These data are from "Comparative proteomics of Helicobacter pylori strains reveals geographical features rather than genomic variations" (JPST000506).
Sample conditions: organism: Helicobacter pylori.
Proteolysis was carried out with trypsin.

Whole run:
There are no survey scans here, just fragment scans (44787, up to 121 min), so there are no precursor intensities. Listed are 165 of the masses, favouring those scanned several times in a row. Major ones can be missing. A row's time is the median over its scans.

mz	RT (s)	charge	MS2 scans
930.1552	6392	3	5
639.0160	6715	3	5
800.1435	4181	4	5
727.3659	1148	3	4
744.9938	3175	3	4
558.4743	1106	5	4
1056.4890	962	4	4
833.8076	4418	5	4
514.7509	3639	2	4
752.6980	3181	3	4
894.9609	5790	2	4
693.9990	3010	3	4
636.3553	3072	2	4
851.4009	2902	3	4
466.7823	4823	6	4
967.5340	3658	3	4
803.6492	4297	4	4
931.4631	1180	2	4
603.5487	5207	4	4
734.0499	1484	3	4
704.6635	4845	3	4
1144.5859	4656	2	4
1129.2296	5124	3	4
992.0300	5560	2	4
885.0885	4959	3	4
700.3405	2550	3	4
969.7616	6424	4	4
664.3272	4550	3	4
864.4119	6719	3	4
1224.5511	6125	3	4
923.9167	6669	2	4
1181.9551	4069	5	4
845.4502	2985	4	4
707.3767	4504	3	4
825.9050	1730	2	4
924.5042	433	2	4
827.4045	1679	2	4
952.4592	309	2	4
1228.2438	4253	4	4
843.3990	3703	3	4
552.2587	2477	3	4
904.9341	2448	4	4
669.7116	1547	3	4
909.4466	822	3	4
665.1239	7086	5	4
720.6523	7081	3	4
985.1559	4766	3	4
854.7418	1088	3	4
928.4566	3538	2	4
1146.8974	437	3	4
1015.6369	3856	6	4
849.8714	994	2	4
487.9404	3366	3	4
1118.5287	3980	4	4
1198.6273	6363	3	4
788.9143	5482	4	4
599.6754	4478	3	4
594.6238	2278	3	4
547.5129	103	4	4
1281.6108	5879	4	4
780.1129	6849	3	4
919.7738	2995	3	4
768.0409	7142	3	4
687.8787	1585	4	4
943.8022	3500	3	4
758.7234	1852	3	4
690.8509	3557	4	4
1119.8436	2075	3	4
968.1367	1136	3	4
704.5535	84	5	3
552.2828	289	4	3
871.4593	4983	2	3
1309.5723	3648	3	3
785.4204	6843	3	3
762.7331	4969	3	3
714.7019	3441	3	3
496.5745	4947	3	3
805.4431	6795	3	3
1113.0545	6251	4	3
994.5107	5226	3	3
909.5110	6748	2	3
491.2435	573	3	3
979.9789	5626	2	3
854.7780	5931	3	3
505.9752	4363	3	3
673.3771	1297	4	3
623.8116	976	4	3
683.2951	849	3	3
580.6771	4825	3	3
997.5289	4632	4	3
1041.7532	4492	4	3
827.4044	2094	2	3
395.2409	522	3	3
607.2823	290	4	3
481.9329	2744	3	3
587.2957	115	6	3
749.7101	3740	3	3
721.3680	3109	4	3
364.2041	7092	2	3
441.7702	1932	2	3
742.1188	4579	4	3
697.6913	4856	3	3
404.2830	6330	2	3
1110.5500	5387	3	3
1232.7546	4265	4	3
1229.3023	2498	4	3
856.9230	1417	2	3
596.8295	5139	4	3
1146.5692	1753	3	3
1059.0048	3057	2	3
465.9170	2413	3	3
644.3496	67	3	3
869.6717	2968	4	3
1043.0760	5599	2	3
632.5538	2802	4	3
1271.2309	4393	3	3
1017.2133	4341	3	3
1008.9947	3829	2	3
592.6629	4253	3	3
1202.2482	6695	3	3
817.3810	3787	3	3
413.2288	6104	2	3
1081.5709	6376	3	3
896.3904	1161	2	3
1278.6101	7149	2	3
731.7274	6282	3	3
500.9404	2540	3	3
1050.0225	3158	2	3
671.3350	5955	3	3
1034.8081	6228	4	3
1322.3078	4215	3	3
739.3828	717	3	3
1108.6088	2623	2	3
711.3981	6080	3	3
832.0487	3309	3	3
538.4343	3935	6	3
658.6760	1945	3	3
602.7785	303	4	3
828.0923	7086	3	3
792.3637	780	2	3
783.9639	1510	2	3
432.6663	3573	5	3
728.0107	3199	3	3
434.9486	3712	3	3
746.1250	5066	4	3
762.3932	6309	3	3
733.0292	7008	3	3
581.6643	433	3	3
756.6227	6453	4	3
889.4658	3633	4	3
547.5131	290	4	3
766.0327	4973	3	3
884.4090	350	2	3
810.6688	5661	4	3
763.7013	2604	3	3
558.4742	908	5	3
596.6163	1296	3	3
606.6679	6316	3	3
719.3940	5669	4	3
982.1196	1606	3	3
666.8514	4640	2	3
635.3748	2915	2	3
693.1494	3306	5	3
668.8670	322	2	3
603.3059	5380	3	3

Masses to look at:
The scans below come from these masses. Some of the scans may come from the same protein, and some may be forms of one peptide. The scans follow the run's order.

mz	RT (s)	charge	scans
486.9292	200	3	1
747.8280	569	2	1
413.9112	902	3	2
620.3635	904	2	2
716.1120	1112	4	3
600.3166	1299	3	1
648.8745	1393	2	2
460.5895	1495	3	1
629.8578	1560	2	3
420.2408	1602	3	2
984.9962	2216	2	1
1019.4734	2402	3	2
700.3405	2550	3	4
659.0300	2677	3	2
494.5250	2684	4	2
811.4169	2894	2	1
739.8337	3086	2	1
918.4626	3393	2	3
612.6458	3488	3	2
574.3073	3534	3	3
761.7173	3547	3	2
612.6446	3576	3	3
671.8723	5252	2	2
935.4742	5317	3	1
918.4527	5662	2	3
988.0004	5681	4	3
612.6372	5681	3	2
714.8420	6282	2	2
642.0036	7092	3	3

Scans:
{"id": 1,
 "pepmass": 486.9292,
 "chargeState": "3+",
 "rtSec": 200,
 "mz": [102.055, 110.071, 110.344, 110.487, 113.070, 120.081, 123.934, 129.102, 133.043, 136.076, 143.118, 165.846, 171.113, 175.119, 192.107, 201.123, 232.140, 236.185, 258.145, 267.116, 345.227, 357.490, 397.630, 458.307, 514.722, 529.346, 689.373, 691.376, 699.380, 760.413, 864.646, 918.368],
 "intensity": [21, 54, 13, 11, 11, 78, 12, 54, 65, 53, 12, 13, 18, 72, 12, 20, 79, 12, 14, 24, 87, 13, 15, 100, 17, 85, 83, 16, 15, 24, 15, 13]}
Annotated peaks: 175.119 = y1 +R | 232.140 = y2 +G | 345.227 = y3 +L | 458.307 = y4 +L | 529.346 = y5 +A | 689.373 = y6 +C(+57.02) | 760.413 = y7 +A | 171.113 = b2 +LG | 258.145 = b3 +S | 143.118 = a2 | 102.055 = Imm-E | 133.043 = Imm-C(cam)
Putative peptide: LGSAELGAAC(+57.02)ALLGR (prob. 0.99)

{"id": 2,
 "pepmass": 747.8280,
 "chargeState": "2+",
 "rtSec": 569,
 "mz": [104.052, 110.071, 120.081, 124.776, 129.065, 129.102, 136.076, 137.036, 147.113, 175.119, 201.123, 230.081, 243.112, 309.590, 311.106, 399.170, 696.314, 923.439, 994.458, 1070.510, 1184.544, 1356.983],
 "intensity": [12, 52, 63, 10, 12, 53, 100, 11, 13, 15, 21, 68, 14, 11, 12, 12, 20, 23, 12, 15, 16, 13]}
Annotated peaks: 175.119 = y1 +R | 696.314 = y5 | 923.439 = y7 +NL | 1070.510 = y8 +F | 1184.544 = y9 +N | 311.106 = b2 +YM(+15.99) | 104.052 = Imm-M | 120.081 = Imm-F | 136.076 = Imm-Y
Putative peptide: YM(+15.99)NFNLMENFR (prob. 0.99)

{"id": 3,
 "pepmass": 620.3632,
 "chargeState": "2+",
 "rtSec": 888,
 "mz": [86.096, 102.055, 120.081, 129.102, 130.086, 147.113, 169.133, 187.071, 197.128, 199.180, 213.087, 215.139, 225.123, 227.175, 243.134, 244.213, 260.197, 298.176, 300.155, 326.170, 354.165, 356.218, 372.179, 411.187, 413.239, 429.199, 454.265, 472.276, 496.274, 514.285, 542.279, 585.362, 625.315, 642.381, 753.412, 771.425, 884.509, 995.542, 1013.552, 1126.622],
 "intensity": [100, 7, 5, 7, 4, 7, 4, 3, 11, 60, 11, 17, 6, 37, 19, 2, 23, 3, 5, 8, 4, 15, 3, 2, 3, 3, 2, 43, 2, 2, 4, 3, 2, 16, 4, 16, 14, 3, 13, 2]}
Annotated peaks: 147.113 = y1 +K | 260.197 = y2 +I | 472.276 = y4 +PD | 585.362 = y5 +L | 642.381 = y6 +G | 771.425 = y7 +E | 884.509 = y8 +I | 1013.552 = y9 +E | 227.175 = b2 +IL | 356.218 = b3 +E | 129.102 = y1-18 | 130.086 = y1-17 | 454.265 = y4-18 | 753.412 = y7-18 | 995.542 = y9-18 | 199.180 = a2 | 187.071 = EG internal | 213.087 = PD internal | 215.139 = LE-28 internal | 225.123 = LE-18 internal | 243.134 = LE internal | 300.155 = IEG internal | 326.170 = LPD internal | 354.165 = EIE-18 internal | 372.179 = EIE internal | 413.239 = IEGL internal | 429.199 = EIEG internal | 86.096 = Imm-L/I | 102.055 = Imm-E
Putative peptide: ILEIEGLPDIK (prob. 0.99)

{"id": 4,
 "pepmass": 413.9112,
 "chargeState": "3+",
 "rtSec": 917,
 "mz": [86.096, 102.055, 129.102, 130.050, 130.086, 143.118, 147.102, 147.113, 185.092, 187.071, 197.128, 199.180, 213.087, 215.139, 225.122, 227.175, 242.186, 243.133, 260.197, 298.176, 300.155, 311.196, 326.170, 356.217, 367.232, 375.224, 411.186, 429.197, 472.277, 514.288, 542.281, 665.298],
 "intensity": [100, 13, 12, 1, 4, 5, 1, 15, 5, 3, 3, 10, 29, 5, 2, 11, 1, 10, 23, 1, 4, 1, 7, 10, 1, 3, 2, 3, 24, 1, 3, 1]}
Same neutral mass as scan 3, at another charge and at about the same time. The peaks in common include that scan's b2, b3, y1, y2 and y4.
Annotated peaks: 147.113 = y1 +K | 260.197 = y2 +I | 375.224 = y3 +D | 472.277 = y4 +P | 227.175 = b2 +IL | 356.217 = b3 +E | 129.102 = y1-18 | 130.086 = y1-17 | 242.186 = y2-18 | 199.180 = a2 | 185.092 = PD-28 internal | 187.071 = EG internal | 213.087 = PD internal | 215.139 = LE-28 internal | 225.122 = LE-18 internal | 243.133 = LE internal | 300.155 = IEG internal | 326.170 = LPD internal | 429.197 = EIEG internal | 86.096 = Imm-L/I | 102.055 = Imm-E
Putative peptide: ILEIEGLPDIK (prob. 0.99)

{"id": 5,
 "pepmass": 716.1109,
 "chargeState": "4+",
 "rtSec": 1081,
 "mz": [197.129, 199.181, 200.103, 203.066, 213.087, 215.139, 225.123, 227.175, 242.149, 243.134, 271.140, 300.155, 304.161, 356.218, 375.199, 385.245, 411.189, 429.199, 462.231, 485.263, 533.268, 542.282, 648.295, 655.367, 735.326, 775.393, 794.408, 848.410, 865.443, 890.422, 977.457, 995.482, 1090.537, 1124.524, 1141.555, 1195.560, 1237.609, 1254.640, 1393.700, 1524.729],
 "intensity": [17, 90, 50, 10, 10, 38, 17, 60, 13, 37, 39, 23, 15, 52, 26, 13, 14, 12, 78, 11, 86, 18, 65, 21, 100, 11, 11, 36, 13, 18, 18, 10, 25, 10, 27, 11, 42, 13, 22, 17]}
Annotated peaks: none made
Putative peptide: no confident match

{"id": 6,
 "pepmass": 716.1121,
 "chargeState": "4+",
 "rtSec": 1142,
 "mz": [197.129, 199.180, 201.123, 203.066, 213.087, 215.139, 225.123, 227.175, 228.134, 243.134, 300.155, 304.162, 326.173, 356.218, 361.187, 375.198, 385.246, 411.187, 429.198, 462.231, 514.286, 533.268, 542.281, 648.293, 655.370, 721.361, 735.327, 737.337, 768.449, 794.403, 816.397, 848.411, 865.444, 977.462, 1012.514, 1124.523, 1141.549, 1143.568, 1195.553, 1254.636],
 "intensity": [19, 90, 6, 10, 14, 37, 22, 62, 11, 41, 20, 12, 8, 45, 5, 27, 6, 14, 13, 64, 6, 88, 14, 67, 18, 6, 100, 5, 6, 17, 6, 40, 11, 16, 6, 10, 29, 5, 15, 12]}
Annotated peaks: none made
Putative peptide: no confident match

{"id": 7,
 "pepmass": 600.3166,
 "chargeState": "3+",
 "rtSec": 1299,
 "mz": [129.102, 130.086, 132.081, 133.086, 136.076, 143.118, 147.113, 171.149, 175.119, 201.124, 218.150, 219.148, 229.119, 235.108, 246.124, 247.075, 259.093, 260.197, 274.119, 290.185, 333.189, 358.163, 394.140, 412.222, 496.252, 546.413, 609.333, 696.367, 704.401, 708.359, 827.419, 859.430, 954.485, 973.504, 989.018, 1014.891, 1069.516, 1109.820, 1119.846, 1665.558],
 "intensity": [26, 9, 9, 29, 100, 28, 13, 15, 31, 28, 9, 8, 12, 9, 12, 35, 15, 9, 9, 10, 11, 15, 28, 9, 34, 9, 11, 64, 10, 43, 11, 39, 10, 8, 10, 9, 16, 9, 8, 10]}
Annotated peaks: 175.119 = y1 +R | 333.189 = y3 +AS | 496.252 = y4 +Y | 609.333 = y5 +L | 696.367 = y6 +S | 859.430 = y7 +Y | 201.124 = b2 +LS | 827.419 = b8 | 235.108 = YA internal | 412.222 = PSLN internal | 136.076 = Imm-Y
Putative peptide: LSQSPSLNLYSLYASR (prob. 0.99)

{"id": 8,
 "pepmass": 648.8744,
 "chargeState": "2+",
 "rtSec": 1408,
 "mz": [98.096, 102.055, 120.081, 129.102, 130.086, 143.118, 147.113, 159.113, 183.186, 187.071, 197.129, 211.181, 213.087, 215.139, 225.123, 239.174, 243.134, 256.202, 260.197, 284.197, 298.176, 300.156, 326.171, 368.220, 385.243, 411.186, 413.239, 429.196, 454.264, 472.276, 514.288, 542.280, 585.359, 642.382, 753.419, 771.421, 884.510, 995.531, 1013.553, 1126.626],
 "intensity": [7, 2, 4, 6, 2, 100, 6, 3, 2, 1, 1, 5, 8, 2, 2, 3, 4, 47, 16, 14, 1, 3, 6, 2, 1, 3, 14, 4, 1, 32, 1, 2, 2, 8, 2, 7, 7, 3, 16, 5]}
Relative to scan 3, this peptide measures about 57.02 Da heavier. The peaks in common include scan 3's y1, y2, y4, y5, y6, y7, y8 and y9. Moved by the same mass: that scan's b2 to 284.197, b3 to 413.239.
Annotated peaks: 147.113 = y1 +K | 260.197 = y2 +I | 472.276 = y4 +PD | 585.359 = y5 +L | 642.382 = y6 +G | 771.421 = y7 +E | 884.510 = y8 +I | 1013.553 = y9 +E | 1126.626 = y10 +L | 284.197 = b2 +(+57.02)-IL | 413.239 = b3 +E | 129.102 = y1-18 | 130.086 = y1-17 | 454.264 = y4-18 | 753.419 = y7-18 | 995.531 = y9-18 | 143.118 = a1 | 256.202 = a2 | 385.243 = a3 | 187.071 = EG internal | 213.087 = PD internal | 215.139 = LE-28 internal | 225.123 = LE-18 internal | 243.134 = LE internal | 300.156 = IEG internal | 326.171 = LPD internal | 429.196 = EIEG internal | 102.055 = Imm-E
Putative peptide: (+57.02)-ILEIEGLPDIK (prob. 0.85)

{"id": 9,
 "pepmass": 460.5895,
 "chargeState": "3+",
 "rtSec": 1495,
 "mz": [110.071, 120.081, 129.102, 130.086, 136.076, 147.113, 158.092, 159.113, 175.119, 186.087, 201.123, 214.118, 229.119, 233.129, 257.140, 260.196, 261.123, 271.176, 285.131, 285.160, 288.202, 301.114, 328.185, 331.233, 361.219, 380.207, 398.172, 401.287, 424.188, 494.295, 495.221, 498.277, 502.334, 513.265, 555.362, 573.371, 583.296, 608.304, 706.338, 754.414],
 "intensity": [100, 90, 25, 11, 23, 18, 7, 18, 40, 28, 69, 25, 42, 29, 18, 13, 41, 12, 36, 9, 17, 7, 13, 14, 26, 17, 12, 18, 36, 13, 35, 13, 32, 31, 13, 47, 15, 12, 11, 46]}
Annotated peaks: 147.113 = y1 +K | 260.196 = y2 +I | 331.233 = y3 +A | 494.295 = y4 +Y | 754.414 = y6 +PY | 229.119 = b2 +DL | 328.185 = b3 +V | 513.265 = b5 +NA | 129.102 = y1-18 | 130.086 = y1-17 | 201.123 = a2 | 398.172 = YYA internal | 424.188 = PYY internal | 495.221 = PYYA internal | 608.304 = PYYAI internal | 136.076 = Imm-Y
Putative peptide: DLVNAIPYYAIK (prob. 0.99)

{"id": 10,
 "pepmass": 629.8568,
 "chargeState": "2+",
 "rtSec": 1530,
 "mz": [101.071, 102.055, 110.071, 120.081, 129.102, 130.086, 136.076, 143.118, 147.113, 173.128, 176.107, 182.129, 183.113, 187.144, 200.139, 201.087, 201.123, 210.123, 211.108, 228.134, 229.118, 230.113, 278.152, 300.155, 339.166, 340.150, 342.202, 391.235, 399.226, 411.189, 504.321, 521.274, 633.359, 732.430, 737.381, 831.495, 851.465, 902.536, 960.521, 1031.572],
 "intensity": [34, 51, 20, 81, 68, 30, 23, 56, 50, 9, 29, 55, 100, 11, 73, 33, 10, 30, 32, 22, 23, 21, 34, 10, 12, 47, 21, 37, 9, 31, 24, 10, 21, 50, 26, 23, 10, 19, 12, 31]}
Annotated peaks: 147.113 = y1 +K | 278.152 = y2 +M | 391.235 = y3 +L | 504.321 = y4 +I | 633.359 = y5 +E | 732.430 = y6 +V | 831.495 = y7 +V | 902.536 = y8 +A | 1031.572 = y9 +E | 228.134 = b2 +QV | 129.102 = y1-18 | 130.086 = y1-17 | 210.123 = b2-18 | 211.108 = b2-17 | 339.166 = b3-18 | 340.150 = b3-17 | 411.189 = b4-17 | 737.381 = b7-18 | 101.071 = a1 | 200.139 = a2 | 201.087 = EA internal | 201.123 = VE-28 internal | 229.118 = VE internal | 300.155 = VEA internal | 342.202 = VEI internal | 102.055 = Imm-E
Putative peptide: QVEAVVEILMK (prob. 0.99)

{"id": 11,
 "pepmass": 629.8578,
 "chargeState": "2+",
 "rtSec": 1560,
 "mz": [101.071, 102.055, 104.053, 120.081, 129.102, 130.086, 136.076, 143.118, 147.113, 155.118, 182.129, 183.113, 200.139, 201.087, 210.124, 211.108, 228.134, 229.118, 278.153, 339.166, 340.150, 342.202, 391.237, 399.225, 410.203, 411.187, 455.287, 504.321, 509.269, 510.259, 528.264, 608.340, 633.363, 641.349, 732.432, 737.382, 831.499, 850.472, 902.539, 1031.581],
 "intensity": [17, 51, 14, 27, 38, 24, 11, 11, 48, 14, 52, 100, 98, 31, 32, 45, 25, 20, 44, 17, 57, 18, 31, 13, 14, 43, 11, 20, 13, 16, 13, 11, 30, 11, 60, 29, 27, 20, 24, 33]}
Same precursor as scan 10. The peaks in common include scan 10's y2, y3, y4, y5, y6, y7, y8 and y9.
Annotated peaks: 147.113 = y1 +K | 278.153 = y2 +M | 391.237 = y3 +L | 504.321 = y4 +I | 633.363 = y5 +E | 732.432 = y6 +V | 831.499 = y7 +V | 902.539 = y8 +A | 1031.581 = y9 +E | 228.134 = b2 +QV | 129.102 = y1-18 | 130.086 = y1-17 | 210.124 = b2-18 | 211.108 = b2-17 | 339.166 = b3-18 | 340.150 = b3-17 | 410.203 = b4-18 | 411.187 = b4-17 | 509.269 = b5-18 | 510.259 = b5-17 | 608.340 = b6-18 | 737.382 = b7-18 | 850.472 = b8-18 | 101.071 = a1 | 200.139 = a2 | 201.087 = EA internal | 229.118 = VE internal | 342.202 = VEI internal | 399.225 = VEAV internal | 455.287 = VEIL internal | 102.055 = Imm-E | 104.053 = Imm-M
Putative peptide: QVEAVVEILMK (prob. 0.99)

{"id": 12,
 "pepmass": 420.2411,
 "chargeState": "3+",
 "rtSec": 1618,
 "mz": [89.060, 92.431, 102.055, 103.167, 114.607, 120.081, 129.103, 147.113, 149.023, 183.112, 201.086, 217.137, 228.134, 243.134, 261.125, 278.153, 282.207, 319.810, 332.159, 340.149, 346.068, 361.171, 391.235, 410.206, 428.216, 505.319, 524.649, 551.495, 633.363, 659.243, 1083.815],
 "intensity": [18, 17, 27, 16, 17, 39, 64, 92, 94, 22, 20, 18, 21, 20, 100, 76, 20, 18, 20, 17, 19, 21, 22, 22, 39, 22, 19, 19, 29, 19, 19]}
The same neutral mass as scan 11, at another charge. Shared peaks include scan 11's b2, y1, y2, y3 and y5.
Annotated peaks: 147.113 = y1 +K | 278.153 = y2 +M | 391.235 = y3 +L | 633.363 = y5 +EI | 228.134 = b2 +QV | 428.216 = b4 +EA | 129.103 = y1-18 | 261.125 = y2-17 | 340.149 = b3-17 | 410.206 = b4-18 | 201.086 = EA internal | 243.134 = EI internal | 102.055 = Imm-E
Putative peptide: QVEAVVEILMK (prob. 0.99)

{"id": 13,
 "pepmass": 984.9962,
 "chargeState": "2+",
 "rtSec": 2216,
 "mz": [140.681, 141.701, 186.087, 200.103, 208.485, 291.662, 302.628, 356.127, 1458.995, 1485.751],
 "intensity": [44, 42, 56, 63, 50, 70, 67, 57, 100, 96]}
Annotated peaks: 1485.751 = y12 | 186.087 = b2 +AN
Putative peptide: ANAQVFSTLFNHLSYEK (prob. 0.60)

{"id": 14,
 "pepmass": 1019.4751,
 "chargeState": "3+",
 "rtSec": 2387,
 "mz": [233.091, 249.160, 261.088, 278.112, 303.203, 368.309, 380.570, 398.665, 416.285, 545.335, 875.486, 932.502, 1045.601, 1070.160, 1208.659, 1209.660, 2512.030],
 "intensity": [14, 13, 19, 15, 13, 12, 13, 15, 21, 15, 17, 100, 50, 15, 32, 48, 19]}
Annotated peaks: 303.203 = y3 +GVK | 416.285 = y4 +L | 545.335 = y5 +E | 875.486 = y9 | 932.502 = y10 +G | 1045.601 = y11 +L | 1208.659 = y12 +Y | 278.112 = b2 +YN | 2512.030 = b22 | 261.088 = b2-17 | 1209.660 = y12+i
Putative peptide: YNSDEYDIDRYGDEIYLGGSSVELGVK (prob. 0.90)

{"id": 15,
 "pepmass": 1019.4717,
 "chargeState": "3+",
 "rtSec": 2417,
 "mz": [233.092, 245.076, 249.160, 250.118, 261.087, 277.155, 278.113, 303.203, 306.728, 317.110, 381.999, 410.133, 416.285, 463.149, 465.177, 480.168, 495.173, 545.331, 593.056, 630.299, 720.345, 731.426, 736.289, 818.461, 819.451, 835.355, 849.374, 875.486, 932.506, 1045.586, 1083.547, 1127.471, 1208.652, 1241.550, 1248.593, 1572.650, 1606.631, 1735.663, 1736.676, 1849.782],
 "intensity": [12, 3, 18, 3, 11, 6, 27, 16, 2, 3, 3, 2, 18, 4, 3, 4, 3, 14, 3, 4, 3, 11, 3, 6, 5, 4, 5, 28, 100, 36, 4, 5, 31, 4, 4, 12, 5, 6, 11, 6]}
Same precursor as scan 14. The peaks in common include scan 14's b2, y3, y4, y5, y9, y10, y11 and y12.
Annotated peaks: 303.203 = y3 +GVK | 416.285 = y4 +L | 545.331 = y5 +E | 731.426 = y7 +SV | 818.461 = y8 +S | 875.486 = y9 +G | 932.506 = y10 +G | 1045.586 = y11 +L | 1208.652 = y12 +Y | 278.113 = b2 +YN | 480.168 = b4 +SD | 1606.631 = b13 | 1735.663 = b14 +E | 261.087 = b2-17 | 463.149 = b4-17 | 250.118 = a2 | 245.076 = DE internal | 249.160 = IY-28 internal | 277.155 = IY internal | 317.110 = NSD internal | 495.173 = SDEY internal | 1736.676 = b14+i
Putative peptide: YNSDEYDIDRYGDEIYLGGSSVELGVK (prob. 0.99)

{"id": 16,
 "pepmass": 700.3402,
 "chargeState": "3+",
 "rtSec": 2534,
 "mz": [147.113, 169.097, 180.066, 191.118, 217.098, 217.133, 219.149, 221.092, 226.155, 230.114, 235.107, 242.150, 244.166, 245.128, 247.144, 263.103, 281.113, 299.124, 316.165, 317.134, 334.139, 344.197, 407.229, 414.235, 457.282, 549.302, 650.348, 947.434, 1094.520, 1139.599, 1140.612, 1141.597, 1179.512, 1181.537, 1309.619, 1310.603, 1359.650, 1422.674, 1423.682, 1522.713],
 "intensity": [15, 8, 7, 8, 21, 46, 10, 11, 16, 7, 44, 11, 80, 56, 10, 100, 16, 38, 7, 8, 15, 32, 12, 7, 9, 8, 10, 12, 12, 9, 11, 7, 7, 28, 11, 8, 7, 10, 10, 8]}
Annotated peaks: 147.113 = y1 +K | 244.166 = y2 +P | 407.229 = y3 +Y | 549.302 = y5 +AA | 650.348 = y6 +T | 947.434 = y8 +C(+57.02)H | 1094.520 = y9 +F | 1181.537 = y10 +S | 1422.674 = y12 +LQ | 263.103 = b2 +FD | 334.139 = b3 +A | 226.155 = y2-18 | 235.107 = a2 | 169.097 = AP internal | 217.133 = PF-28 internal | 219.149 = FV-28 internal | 242.150 = LQ internal | 245.128 = PF internal | 247.144 = FV internal | 316.165 = APF internal | 344.197 = PFV internal | 457.282 = PFVL internal | 1423.682 = y12+i
Putative peptide: FDAPFVLQSFC(+57.02)HTAAYPK (prob. 0.99)

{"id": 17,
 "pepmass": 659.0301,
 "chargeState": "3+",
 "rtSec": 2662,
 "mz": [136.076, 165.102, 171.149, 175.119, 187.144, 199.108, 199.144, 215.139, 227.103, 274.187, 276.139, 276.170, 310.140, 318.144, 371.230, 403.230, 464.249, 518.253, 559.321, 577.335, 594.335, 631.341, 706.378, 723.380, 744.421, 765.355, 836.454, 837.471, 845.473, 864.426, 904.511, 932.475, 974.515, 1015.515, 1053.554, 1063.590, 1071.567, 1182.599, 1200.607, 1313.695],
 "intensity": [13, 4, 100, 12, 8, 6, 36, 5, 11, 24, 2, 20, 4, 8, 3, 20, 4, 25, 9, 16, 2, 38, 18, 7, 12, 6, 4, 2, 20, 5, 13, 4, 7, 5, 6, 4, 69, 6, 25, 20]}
Annotated peaks: 175.119 = y1 +R | 274.187 = y2 +V | 403.230 = y3 +E | 518.253 = y4 +D | 631.341 = y5 +L | 744.421 = y6 +L | 845.473 = y7 +T | 974.515 = y8 +E | 1071.567 = y9 +P | 1200.607 = y10 +E | 1313.695 = y11 +L | 199.144 = b2 +VV | 904.511 = b8 | 1053.554 = y9-18 | 1182.599 = y10-18 | 836.454 = y14-18^2 | 171.149 = a2 | 187.144 = TL-28 internal | 199.108 = EP-28 internal | 215.139 = TL internal | 227.103 = EP internal | 276.170 = FK internal | 371.230 = KLE internal | 464.249 = STFK internal
Putative peptide: VVSTFKLEPETLLDEVR (prob. 0.98)

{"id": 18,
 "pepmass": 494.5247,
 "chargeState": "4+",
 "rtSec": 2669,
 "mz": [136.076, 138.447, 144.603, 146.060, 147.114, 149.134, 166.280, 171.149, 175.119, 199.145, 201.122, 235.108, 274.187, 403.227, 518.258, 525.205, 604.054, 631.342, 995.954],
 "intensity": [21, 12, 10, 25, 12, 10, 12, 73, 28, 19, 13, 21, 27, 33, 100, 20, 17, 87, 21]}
Same neutral mass as scan 17, in a different charge state and at about the same time. The peaks in common include that scan's b2, y1, y2, y3, y4 and y5.
Annotated peaks: 175.119 = y1 +R | 274.187 = y2 +V | 403.227 = y3 +E | 518.258 = y4 +D | 631.342 = y5 +L | 199.145 = b2 +VV | 171.149 = a2
Putative peptide: VVSTFKLEPETLLDEVR (prob. 0.85) or VISSFKLEPETLLDEVR (prob. 0.05)
More than one sequence is compatible with the scan.

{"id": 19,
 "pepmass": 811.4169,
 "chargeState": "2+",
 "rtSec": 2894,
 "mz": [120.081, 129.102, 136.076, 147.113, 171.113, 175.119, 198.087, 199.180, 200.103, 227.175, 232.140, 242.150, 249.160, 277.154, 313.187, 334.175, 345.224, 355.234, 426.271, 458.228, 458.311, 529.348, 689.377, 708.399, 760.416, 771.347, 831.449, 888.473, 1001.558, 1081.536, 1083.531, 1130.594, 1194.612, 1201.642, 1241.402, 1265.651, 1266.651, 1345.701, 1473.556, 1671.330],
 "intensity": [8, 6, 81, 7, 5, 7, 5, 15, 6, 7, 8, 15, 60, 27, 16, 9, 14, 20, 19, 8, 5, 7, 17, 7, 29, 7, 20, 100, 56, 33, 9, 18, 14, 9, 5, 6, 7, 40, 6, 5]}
Compared with scan 1, the neutral mass is about 163.05 Da heavier. Shared peaks include scan 1's y1, y2, y3, y4, y5, y6 and y7. Shifted by that mass: scan 1's b2 to 334.175 (b3 here).
Annotated peaks: 175.119 = y1 +R | 232.140 = y2 +G | 345.224 = y3 +L | 458.311 = y4 +L | 529.348 = y5 +A | 689.377 = y6 +C(+57.02) | 760.416 = y7 +A | 831.449 = y8 +A | 888.473 = y9 +G | 1001.558 = y10 +L | 1130.594 = y11 +E | 1201.642 = y12 +A | 1345.701 = y14 +GS | 277.154 = b2 +YL | 334.175 = b3 +G | 249.160 = a2 | 171.113 = LG internal | 199.180 = LL-28 internal | 200.103 = GAA internal | 227.175 = LL internal | 242.150 = LGA internal | 313.187 = LGAA internal | 355.234 = ALLG internal | 136.076 = Imm-Y
Putative peptide: YLGSAELGAAC(+57.02)ALLGR (prob. 0.90)

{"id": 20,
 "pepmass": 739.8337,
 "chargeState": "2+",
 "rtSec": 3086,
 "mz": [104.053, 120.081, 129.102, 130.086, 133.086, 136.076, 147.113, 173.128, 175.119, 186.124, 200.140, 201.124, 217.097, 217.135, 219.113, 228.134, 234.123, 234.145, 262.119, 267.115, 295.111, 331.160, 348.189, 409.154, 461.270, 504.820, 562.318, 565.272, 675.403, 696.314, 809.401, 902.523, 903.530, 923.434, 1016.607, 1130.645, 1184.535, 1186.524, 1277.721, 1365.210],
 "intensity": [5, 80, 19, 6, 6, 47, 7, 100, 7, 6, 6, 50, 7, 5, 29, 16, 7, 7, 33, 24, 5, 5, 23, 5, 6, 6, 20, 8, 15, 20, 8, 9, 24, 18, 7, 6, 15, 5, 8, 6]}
Compared with scan 2, this peptide measures about 15.99 Da lighter. Recurring here: that scan's y1, y5 and y7. Shifted by that mass: that scan's b2 to 295.111.
Annotated peaks: 175.119 = y1 +R | 565.272 = y4 +ENF | 696.314 = y5 +M | 809.401 = y6 +L | 923.434 = y7 +N | 295.111 = b2 +YM | 409.154 = b3 +N | 267.115 = a2 | 104.053 = Imm-M | 120.081 = Imm-F | 136.076 = Imm-Y
Putative peptide: YMNFNLMENFR (prob. 0.99)
Probably co-isolated: TVFNLNLITLNSK [z=2] - 147.113 = y1 | 201.124 = b2 | 234.145 = y2 | 348.189 = b3 | 461.270 = y4 | 562.318 = y5 | 675.403 = y6

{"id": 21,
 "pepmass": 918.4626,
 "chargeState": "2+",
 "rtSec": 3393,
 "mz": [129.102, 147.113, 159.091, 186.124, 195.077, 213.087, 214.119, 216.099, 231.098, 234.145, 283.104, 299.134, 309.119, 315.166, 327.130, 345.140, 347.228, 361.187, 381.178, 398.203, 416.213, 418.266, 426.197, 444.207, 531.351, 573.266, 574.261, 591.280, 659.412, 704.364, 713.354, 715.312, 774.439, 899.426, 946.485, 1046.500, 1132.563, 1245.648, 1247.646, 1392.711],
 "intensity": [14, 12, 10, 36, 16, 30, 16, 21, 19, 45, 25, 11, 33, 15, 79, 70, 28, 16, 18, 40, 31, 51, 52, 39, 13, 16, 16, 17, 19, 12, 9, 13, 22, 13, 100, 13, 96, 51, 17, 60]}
Annotated peaks: 147.113 = y1 +K | 234.145 = y2 +S | 347.228 = y3 +L | 418.266 = y4 +A | 531.351 = y5 +I | 659.412 = y6 +Q | 774.439 = y7 +D | 946.485 = y9 +GD | 1132.563 = y10 +W | 1245.648 = y11 +L | 1392.711 = y12 +F | 231.098 = b2 +ET | 345.140 = b3 +N | 444.207 = b4 +V | 591.280 = b5 +F | 704.364 = b6 +L | 129.102 = y1-18 | 213.087 = b2-18 | 327.130 = b3-18 | 426.197 = b4-18 | 573.266 = b5-18 | 416.213 = a4 | 186.124 = NV-28 internal | 214.119 = NV internal | 216.099 = TN internal | 315.166 = TNV internal | 361.187 = NVF internal | 159.091 = Imm-W
Putative peptide: ETNVFLWGDDQIALSK (prob. 0.99)

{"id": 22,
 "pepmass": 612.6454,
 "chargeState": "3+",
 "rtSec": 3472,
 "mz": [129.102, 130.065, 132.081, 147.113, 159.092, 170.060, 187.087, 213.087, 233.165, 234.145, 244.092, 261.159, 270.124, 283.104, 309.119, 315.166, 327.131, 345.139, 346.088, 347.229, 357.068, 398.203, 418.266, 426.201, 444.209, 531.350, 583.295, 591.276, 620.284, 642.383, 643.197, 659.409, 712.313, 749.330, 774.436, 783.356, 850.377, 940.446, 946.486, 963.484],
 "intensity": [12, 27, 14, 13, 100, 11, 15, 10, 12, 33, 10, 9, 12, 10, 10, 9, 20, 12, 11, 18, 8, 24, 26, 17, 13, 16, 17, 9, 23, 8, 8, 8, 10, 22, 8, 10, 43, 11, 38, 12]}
The same neutral mass as scan 21, at another charge. Recurring here: that scan's y1, y2, y3, y4, y5, y6, y7 and y9.
Annotated peaks: 147.113 = y1 +K | 234.145 = y2 +S | 347.229 = y3 +L | 418.266 = y4 +A | 531.350 = y5 +I | 659.409 = y6 +Q | 774.436 = y7 +D | 946.486 = y9 +GD | 345.139 = b3 +ETN | 444.209 = b4 +V | 591.276 = b5 +F | 129.102 = y1-18 | 642.383 = y6-17 | 213.087 = b2-18 | 327.131 = b3-18 | 426.201 = b4-18 | 233.165 = FL-28 internal | 244.092 = DQ internal | 261.159 = FL internal | 315.166 = TNV internal | 159.092 = Imm-W
Putative peptide: ETNVFLWGDDQIALSK (prob. 0.99)

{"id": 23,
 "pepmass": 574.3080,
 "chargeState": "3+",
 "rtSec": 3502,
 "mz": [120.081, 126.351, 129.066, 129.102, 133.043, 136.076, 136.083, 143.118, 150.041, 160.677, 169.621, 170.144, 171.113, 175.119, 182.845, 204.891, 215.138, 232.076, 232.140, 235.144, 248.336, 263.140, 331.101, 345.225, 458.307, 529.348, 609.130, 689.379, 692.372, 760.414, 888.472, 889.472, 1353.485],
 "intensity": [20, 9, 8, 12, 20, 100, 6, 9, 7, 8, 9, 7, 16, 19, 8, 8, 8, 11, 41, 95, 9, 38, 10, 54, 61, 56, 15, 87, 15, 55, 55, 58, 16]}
Compared with scan 19, this peptide measures about 99.08 Da heavier. Recurring here: that scan's y1, y2, y3, y4, y5, y6, y7 and y9.
Annotated peaks: 175.119 = y1 +R | 232.140 = y2 +G | 345.225 = y3 +L | 458.307 = y4 +L | 529.348 = y5 +A | 689.379 = y6 +C(+57.02) | 760.414 = y7 +A | 888.472 = y9 +GA | 263.140 = b2 +VY | 235.144 = a2 | 129.066 = GA internal | 143.118 = LG-28 internal | 171.113 = LG internal | 232.076 = AC(+57.02) internal | 133.043 = Imm-C(cam) | 136.076 = Imm-Y | 889.472 = y9+i
Putative peptide: VYLGSAELGAAC(+57.02)ALLGR (prob. 0.99)

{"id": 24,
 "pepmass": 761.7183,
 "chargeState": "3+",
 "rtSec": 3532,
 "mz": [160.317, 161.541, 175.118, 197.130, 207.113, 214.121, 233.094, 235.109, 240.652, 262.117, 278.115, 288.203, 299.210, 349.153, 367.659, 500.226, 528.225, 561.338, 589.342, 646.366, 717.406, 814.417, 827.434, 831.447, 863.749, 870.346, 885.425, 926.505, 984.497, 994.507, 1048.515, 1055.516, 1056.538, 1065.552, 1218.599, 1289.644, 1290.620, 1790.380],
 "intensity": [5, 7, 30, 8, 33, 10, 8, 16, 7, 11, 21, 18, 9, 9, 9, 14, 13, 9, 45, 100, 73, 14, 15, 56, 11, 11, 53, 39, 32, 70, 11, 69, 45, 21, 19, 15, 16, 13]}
Annotated peaks: 175.118 = y1 +R | 288.203 = y2 +L | 589.342 = y5 +PGF | 646.366 = y6 +G | 717.406 = y7 +A | 831.447 = y8 +N | 994.507 = y9 +Y | 1065.552 = y10 +A | 528.225 = b4 | 885.425 = b7 +PLF | 984.497 = b8 +V | 1055.516 = b9 +A | 1218.599 = b10 +Y | 1289.644 = b11 +A | 814.417 = y8-17 | 1048.515 = y10-17 | 500.226 = a4 | 207.113 = AY-28 internal | 235.109 = AY internal | 262.117 = FN internal | 278.115 = YN internal | 349.153 = AYN internal
Putative peptide: EFNHPLFVAYAYNAGPGFLR (prob. 0.99)

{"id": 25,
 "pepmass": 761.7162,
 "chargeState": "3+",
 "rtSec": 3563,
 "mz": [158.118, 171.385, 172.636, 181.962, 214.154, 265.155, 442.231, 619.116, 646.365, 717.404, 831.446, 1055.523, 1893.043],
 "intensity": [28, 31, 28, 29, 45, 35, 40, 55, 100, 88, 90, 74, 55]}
The same precursor as scan 24. Recurring here: that scan's b9, y6, y7 and y8.
Annotated peaks: 646.365 = y6 | 717.404 = y7 +A | 831.446 = y8 +N | 1055.523 = b9
Putative peptide: EFNHPLFVAYAYNAGPGFLR (prob. 0.60)

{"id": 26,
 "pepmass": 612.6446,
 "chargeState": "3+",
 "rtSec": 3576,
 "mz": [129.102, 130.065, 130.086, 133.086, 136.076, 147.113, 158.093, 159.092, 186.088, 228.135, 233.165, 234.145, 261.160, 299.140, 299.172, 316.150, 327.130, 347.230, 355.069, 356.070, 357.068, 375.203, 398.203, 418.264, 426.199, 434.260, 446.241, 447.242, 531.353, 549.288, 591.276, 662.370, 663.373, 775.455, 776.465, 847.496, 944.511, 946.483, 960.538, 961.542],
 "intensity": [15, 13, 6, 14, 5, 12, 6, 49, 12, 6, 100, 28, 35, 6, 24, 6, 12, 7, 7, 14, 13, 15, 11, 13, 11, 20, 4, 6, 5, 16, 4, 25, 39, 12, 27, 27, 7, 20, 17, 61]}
The same neutral mass as scan 21, in a different charge state, but 3 min later. The peaks in common include that scan's b5, y1, y2, y3, y4, y5 and y9.
Annotated peaks: 147.113 = y1 +K | 234.145 = y2 +S | 347.230 = y3 +L | 418.264 = y4 +A | 531.353 = y5 +I | 946.483 = y9 | 591.276 = b5 | 129.102 = y1-18 | 130.086 = y1-17 | 327.130 = b3-18 | 426.199 = b4-18 | 447.242 = FLW internal | 159.092 = Imm-W
Putative peptide: ETNVFLWGDDQIALSK (prob. 0.90)

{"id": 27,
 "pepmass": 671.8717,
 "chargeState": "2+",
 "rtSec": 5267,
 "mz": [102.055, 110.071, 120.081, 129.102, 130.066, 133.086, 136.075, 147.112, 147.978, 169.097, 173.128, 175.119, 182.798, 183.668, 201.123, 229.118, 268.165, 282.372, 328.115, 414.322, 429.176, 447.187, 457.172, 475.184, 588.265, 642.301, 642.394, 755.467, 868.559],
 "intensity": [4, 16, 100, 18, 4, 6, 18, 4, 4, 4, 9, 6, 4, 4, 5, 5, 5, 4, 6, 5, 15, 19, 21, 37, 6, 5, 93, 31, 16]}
Annotated peaks: 175.119 = y1 +R | 642.394 = y6 | 755.467 = y7 +L | 868.559 = y8 +L | 328.115 = b3 +(-17.03)-QES | 475.184 = b4 +F | 588.265 = b5 +L | 457.172 = b4-18 | 447.187 = a4 | 169.097 = PA internal | 173.128 = IS-28 internal | 201.123 = IS internal | 268.165 = PAV internal | 102.055 = Imm-E | 120.081 = Imm-F
Putative peptide: (-17.03)-QESFLLPAVISR (prob. 0.90)

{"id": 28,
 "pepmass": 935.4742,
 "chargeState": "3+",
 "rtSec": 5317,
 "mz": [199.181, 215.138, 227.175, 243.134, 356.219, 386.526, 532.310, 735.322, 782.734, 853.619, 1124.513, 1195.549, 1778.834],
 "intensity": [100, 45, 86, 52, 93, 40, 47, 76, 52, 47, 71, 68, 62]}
Annotated peaks: 735.322 = y7 | 1124.513 = y10 +FEL | 1195.549 = y11 +A | 227.175 = b2 +IL | 356.219 = b3 +E | 199.181 = a2 | 215.138 = LE-28 internal | 243.134 = LE internal
Putative peptide: ILEIEGLPDIKMEQAFELSDASAER (prob. 0.60)

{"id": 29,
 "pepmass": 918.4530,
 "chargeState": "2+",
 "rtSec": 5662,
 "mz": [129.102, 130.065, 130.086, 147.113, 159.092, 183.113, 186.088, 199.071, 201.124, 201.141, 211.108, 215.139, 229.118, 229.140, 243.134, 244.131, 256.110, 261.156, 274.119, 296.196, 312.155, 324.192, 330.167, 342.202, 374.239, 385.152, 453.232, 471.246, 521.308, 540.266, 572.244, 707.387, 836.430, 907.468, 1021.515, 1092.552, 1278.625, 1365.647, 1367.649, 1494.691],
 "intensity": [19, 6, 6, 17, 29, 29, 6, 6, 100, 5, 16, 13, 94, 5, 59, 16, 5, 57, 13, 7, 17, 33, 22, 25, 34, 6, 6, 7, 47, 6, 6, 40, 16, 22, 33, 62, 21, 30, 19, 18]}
Annotated peaks: 147.113 = y1 +K | 261.156 = y2 +N | 374.239 = y3 +L | 521.308 = y4 +F | 707.387 = y5 +W | 836.430 = y6 +E | 907.468 = y7 +A | 1021.515 = y8 +N | 1092.552 = y9 +A | 1278.625 = y10 +W | 1365.647 = y11 +S | 1494.691 = y12 +E | 229.118 = b2 +EV | 342.202 = b3 +L | 471.246 = b4 +E | 129.102 = y1-18 | 130.086 = y1-17 | 244.131 = y2-17 | 211.108 = b2-18 | 324.192 = b3-18 | 453.232 = b4-18 | 540.266 = b5-18 | 201.124 = a2 | 186.088 = AN internal | 215.139 = LE-28 internal | 243.134 = LE internal | 256.110 = SW-18 internal | 274.119 = SW internal | 312.155 = LES-18 internal | 330.167 = LES internal | 159.092 = Imm-W
Putative peptide: EVLESWANAEWFLNK (prob. 0.99)

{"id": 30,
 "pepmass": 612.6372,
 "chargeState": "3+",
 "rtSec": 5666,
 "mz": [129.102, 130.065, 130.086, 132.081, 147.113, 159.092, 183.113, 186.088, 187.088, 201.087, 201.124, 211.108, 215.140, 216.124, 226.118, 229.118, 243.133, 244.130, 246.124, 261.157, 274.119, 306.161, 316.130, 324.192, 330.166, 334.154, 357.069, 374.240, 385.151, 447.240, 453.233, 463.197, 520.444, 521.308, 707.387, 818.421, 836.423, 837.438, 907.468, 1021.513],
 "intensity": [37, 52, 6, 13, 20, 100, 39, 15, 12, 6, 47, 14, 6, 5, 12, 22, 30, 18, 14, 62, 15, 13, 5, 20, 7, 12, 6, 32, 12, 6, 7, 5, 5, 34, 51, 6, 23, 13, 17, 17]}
The same neutral mass as scan 29, in a different charge state and at about the same time. Shared peaks include scan 29's y1, y2, y3, y4, y5, y6, y7 and y8.
Annotated peaks: 147.113 = y1 +K | 261.157 = y2 +N | 374.240 = y3 +L | 521.308 = y4 +F | 707.387 = y5 +W | 836.423 = y6 +E | 907.468 = y7 +A | 1021.513 = y8 +N | 229.118 = b2 +EV | 129.102 = y1-18 | 130.086 = y1-17 | 244.130 = y2-17 | 818.421 = y6-18 | 211.108 = b2-18 | 324.192 = b3-18 | 453.233 = b4-18 | 201.124 = a2 | 186.088 = AN internal | 201.087 = AE internal | 215.140 = LE-28 internal | 243.133 = LE internal | 246.124 = SW-28 internal | 274.119 = SW internal | 306.161 = WF-28 internal | 316.130 = EW internal | 330.166 = LES internal | 334.154 = WF internal | 447.240 = WFL internal | 463.197 = EWF internal | 159.092 = Imm-W
Putative peptide: EVLESWANAEWFLNK (prob. 0.99)

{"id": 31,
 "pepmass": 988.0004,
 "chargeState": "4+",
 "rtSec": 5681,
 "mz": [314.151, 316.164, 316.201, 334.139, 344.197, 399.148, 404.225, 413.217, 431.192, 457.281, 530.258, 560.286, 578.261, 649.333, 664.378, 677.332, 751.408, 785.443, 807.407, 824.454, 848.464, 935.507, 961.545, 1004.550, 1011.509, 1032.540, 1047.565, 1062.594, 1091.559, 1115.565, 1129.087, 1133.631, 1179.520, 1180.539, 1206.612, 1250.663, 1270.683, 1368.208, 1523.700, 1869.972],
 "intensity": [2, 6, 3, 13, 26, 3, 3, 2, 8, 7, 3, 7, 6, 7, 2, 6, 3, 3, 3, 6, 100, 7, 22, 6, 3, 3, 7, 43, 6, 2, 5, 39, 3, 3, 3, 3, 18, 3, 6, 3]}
Annotated peaks: 404.225 = y3 +TQR | 664.378 = y5 +FI | 751.408 = y6 +S | 848.464 = y7 +P | 961.545 = y8 +L | 1062.594 = y9 +T | 1133.631 = y10 +A | 1270.683 = y11 +H | 785.443 = y14^2 +VSL | 1047.565 = y19^2 | 1250.663 = y23^2 | 1091.559 = y29^3 | 334.139 = b3 +FDA | 431.192 = b4 +P | 578.261 = b5 +F | 677.332 = b6 +V | 649.333 = a6 | 316.164 = APF internal | 344.197 = PFV internal | 457.281 = PFVL internal
Putative peptide: FDAPFVLQSFC(+57.02)HTAAYPKPSDVSLHATLPSFITQR (prob. 0.90)

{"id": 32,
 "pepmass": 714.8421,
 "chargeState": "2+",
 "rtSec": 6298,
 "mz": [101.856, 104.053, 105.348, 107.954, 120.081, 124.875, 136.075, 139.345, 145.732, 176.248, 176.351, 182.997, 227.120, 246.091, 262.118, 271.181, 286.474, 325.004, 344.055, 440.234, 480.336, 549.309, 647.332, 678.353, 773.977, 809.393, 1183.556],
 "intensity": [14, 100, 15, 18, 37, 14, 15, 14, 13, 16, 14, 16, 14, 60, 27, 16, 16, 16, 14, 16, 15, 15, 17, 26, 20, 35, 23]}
Annotated peaks: 549.309 = y4 | 678.353 = y5 +E | 809.393 = y6 +M | 246.091 = b2 +MN | 271.181 = y2-17 | 262.118 = NF internal | 104.053 = Imm-M | 120.081 = Imm-F
Putative peptide: MNFNLMENFRL (prob. 0.90)

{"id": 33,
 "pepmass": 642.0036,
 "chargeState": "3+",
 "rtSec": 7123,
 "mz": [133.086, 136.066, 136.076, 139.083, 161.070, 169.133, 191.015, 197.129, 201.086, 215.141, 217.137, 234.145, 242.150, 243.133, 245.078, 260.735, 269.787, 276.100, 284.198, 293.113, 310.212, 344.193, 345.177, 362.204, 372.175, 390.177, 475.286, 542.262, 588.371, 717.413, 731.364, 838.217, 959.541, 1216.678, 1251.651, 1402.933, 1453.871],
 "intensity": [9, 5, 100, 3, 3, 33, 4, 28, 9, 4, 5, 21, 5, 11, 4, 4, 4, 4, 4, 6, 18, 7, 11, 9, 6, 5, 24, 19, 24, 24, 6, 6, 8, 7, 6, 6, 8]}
Annotated peaks: 234.145 = y2 +SK | 362.204 = y3 +Q | 475.286 = y4 +L | 588.371 = y5 +I | 717.413 = y6 +E | 959.541 = y8 +EL | 1251.651 = y10 +YE | 201.086 = b2 +EA | 344.193 = y3-18 | 345.177 = y3-17 | 542.262 = b5-18 | 169.133 = PV-28 internal | 197.129 = PV internal | 215.141 = EL-28 internal | 242.150 = LQ internal | 243.133 = EL internal | 293.113 = YE internal | 310.212 = PVL internal | 372.175 = EEL internal | 731.364 = PVLYEE internal | 136.076 = Imm-Y
Putative peptide: EAYPVLYEELEILQSK (prob. 0.99)

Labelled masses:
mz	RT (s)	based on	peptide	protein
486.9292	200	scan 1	LGSAELGAAC(+57.02)ALLGR	acnB
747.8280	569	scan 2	YM(+15.99)NFNLMENFR	acnB
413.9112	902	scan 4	ILEIEGLPDIK	acnB
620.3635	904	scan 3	ILEIEGLPDIK	acnB
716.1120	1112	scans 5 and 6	unassigned	-
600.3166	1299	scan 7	LSQSPSLNLYSLYASR	a variant or close relative of Lytic transglycosylase domain-containing protein (A0AAE7P6R8)
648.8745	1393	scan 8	(+57.02)-ILEIEGLPDIK	acnB
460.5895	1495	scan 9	DLVNAIPYYAIK	acnB
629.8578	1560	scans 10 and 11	QVEAVVEILMK	acnB
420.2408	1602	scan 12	QVEAVVEILMK	acnB
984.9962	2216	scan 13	ANAQVFSTLFNHLSYEK (uncertain)	a variant or close relative of Lytic transglycosylase domain-containing protein (A0AAE7P6R8), if the peptide is right
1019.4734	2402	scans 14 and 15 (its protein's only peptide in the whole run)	YNSDEYDIDRYGDEIYLGGSSVELGVK	a variant or close relative of Outer inflammatory protein OipA (A0AAX0RIL0) (rests on one peptide)
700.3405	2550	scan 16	FDAPFVLQSFC(+57.02)HTAAYPK	acnB
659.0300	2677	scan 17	VVSTFKLEPETLLDEVR	acnB
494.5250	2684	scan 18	VVSTFKLEPETLLDEVR	acnB
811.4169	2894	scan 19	YLGSAELGAAC(+57.02)ALLGR	acnB
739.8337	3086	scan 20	YMNFNLMENFR	acnB
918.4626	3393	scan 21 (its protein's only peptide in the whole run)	ETNVFLWGDDQIALSK	a variant or close relative of rplJ (rests on one peptide)
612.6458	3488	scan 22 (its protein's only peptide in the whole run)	ETNVFLWGDDQIALSK	a variant or close relative of rplJ (rests on one peptide)
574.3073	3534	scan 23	VYLGSAELGAAC(+57.02)ALLGR	acnB
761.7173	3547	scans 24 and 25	EFNHPLFVAYAYNAGPGFLR	Lytic transglycosylase domain-containing protein (A0AAE7P6R8)
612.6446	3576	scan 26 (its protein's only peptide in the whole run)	ETNVFLWGDDQIALSK	a variant or close relative of rplJ (rests on one peptide)
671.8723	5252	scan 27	(-17.03)-QESFLLPAVISR	Lytic transglycosylase domain-containing protein (A0AAE7P6R8)
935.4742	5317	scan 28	ILEIEGLPDIKMEQAFELSDASAER (uncertain)	acnB, if the peptide is right
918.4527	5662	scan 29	EVLESWANAEWFLNK	acnB
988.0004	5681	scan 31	FDAPFVLQSFC(+57.02)HTAAYPKPSDVSLHATLPSFITQR	a variant or close relative of acnB
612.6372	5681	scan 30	EVLESWANAEWFLNK	acnB
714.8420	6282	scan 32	MNFNLMENFRL	acnB
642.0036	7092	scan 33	EAYPVLYEELEILQSK	Lytic transglycosylase domain-containing protein (A0AAE7P6R8)

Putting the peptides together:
- Scans 1, 2, 3, 4, 8, 9, 10, 11, 12, 16, 17, 18, 19, 20, 23, 29, 30, 31 and 32: 12 peptides of Aconitate hydratase B (acnB, Q9ZL64) or of its close relatives. Scan 28 may belong here too.
- Scans 7, 24, 27 and 33: 4 peptides of Lytic transglycosylase domain-containing protein (HG562_03680, A0AAE7P6R8) or of its close relatives. Scans 13 and 25 may belong here too.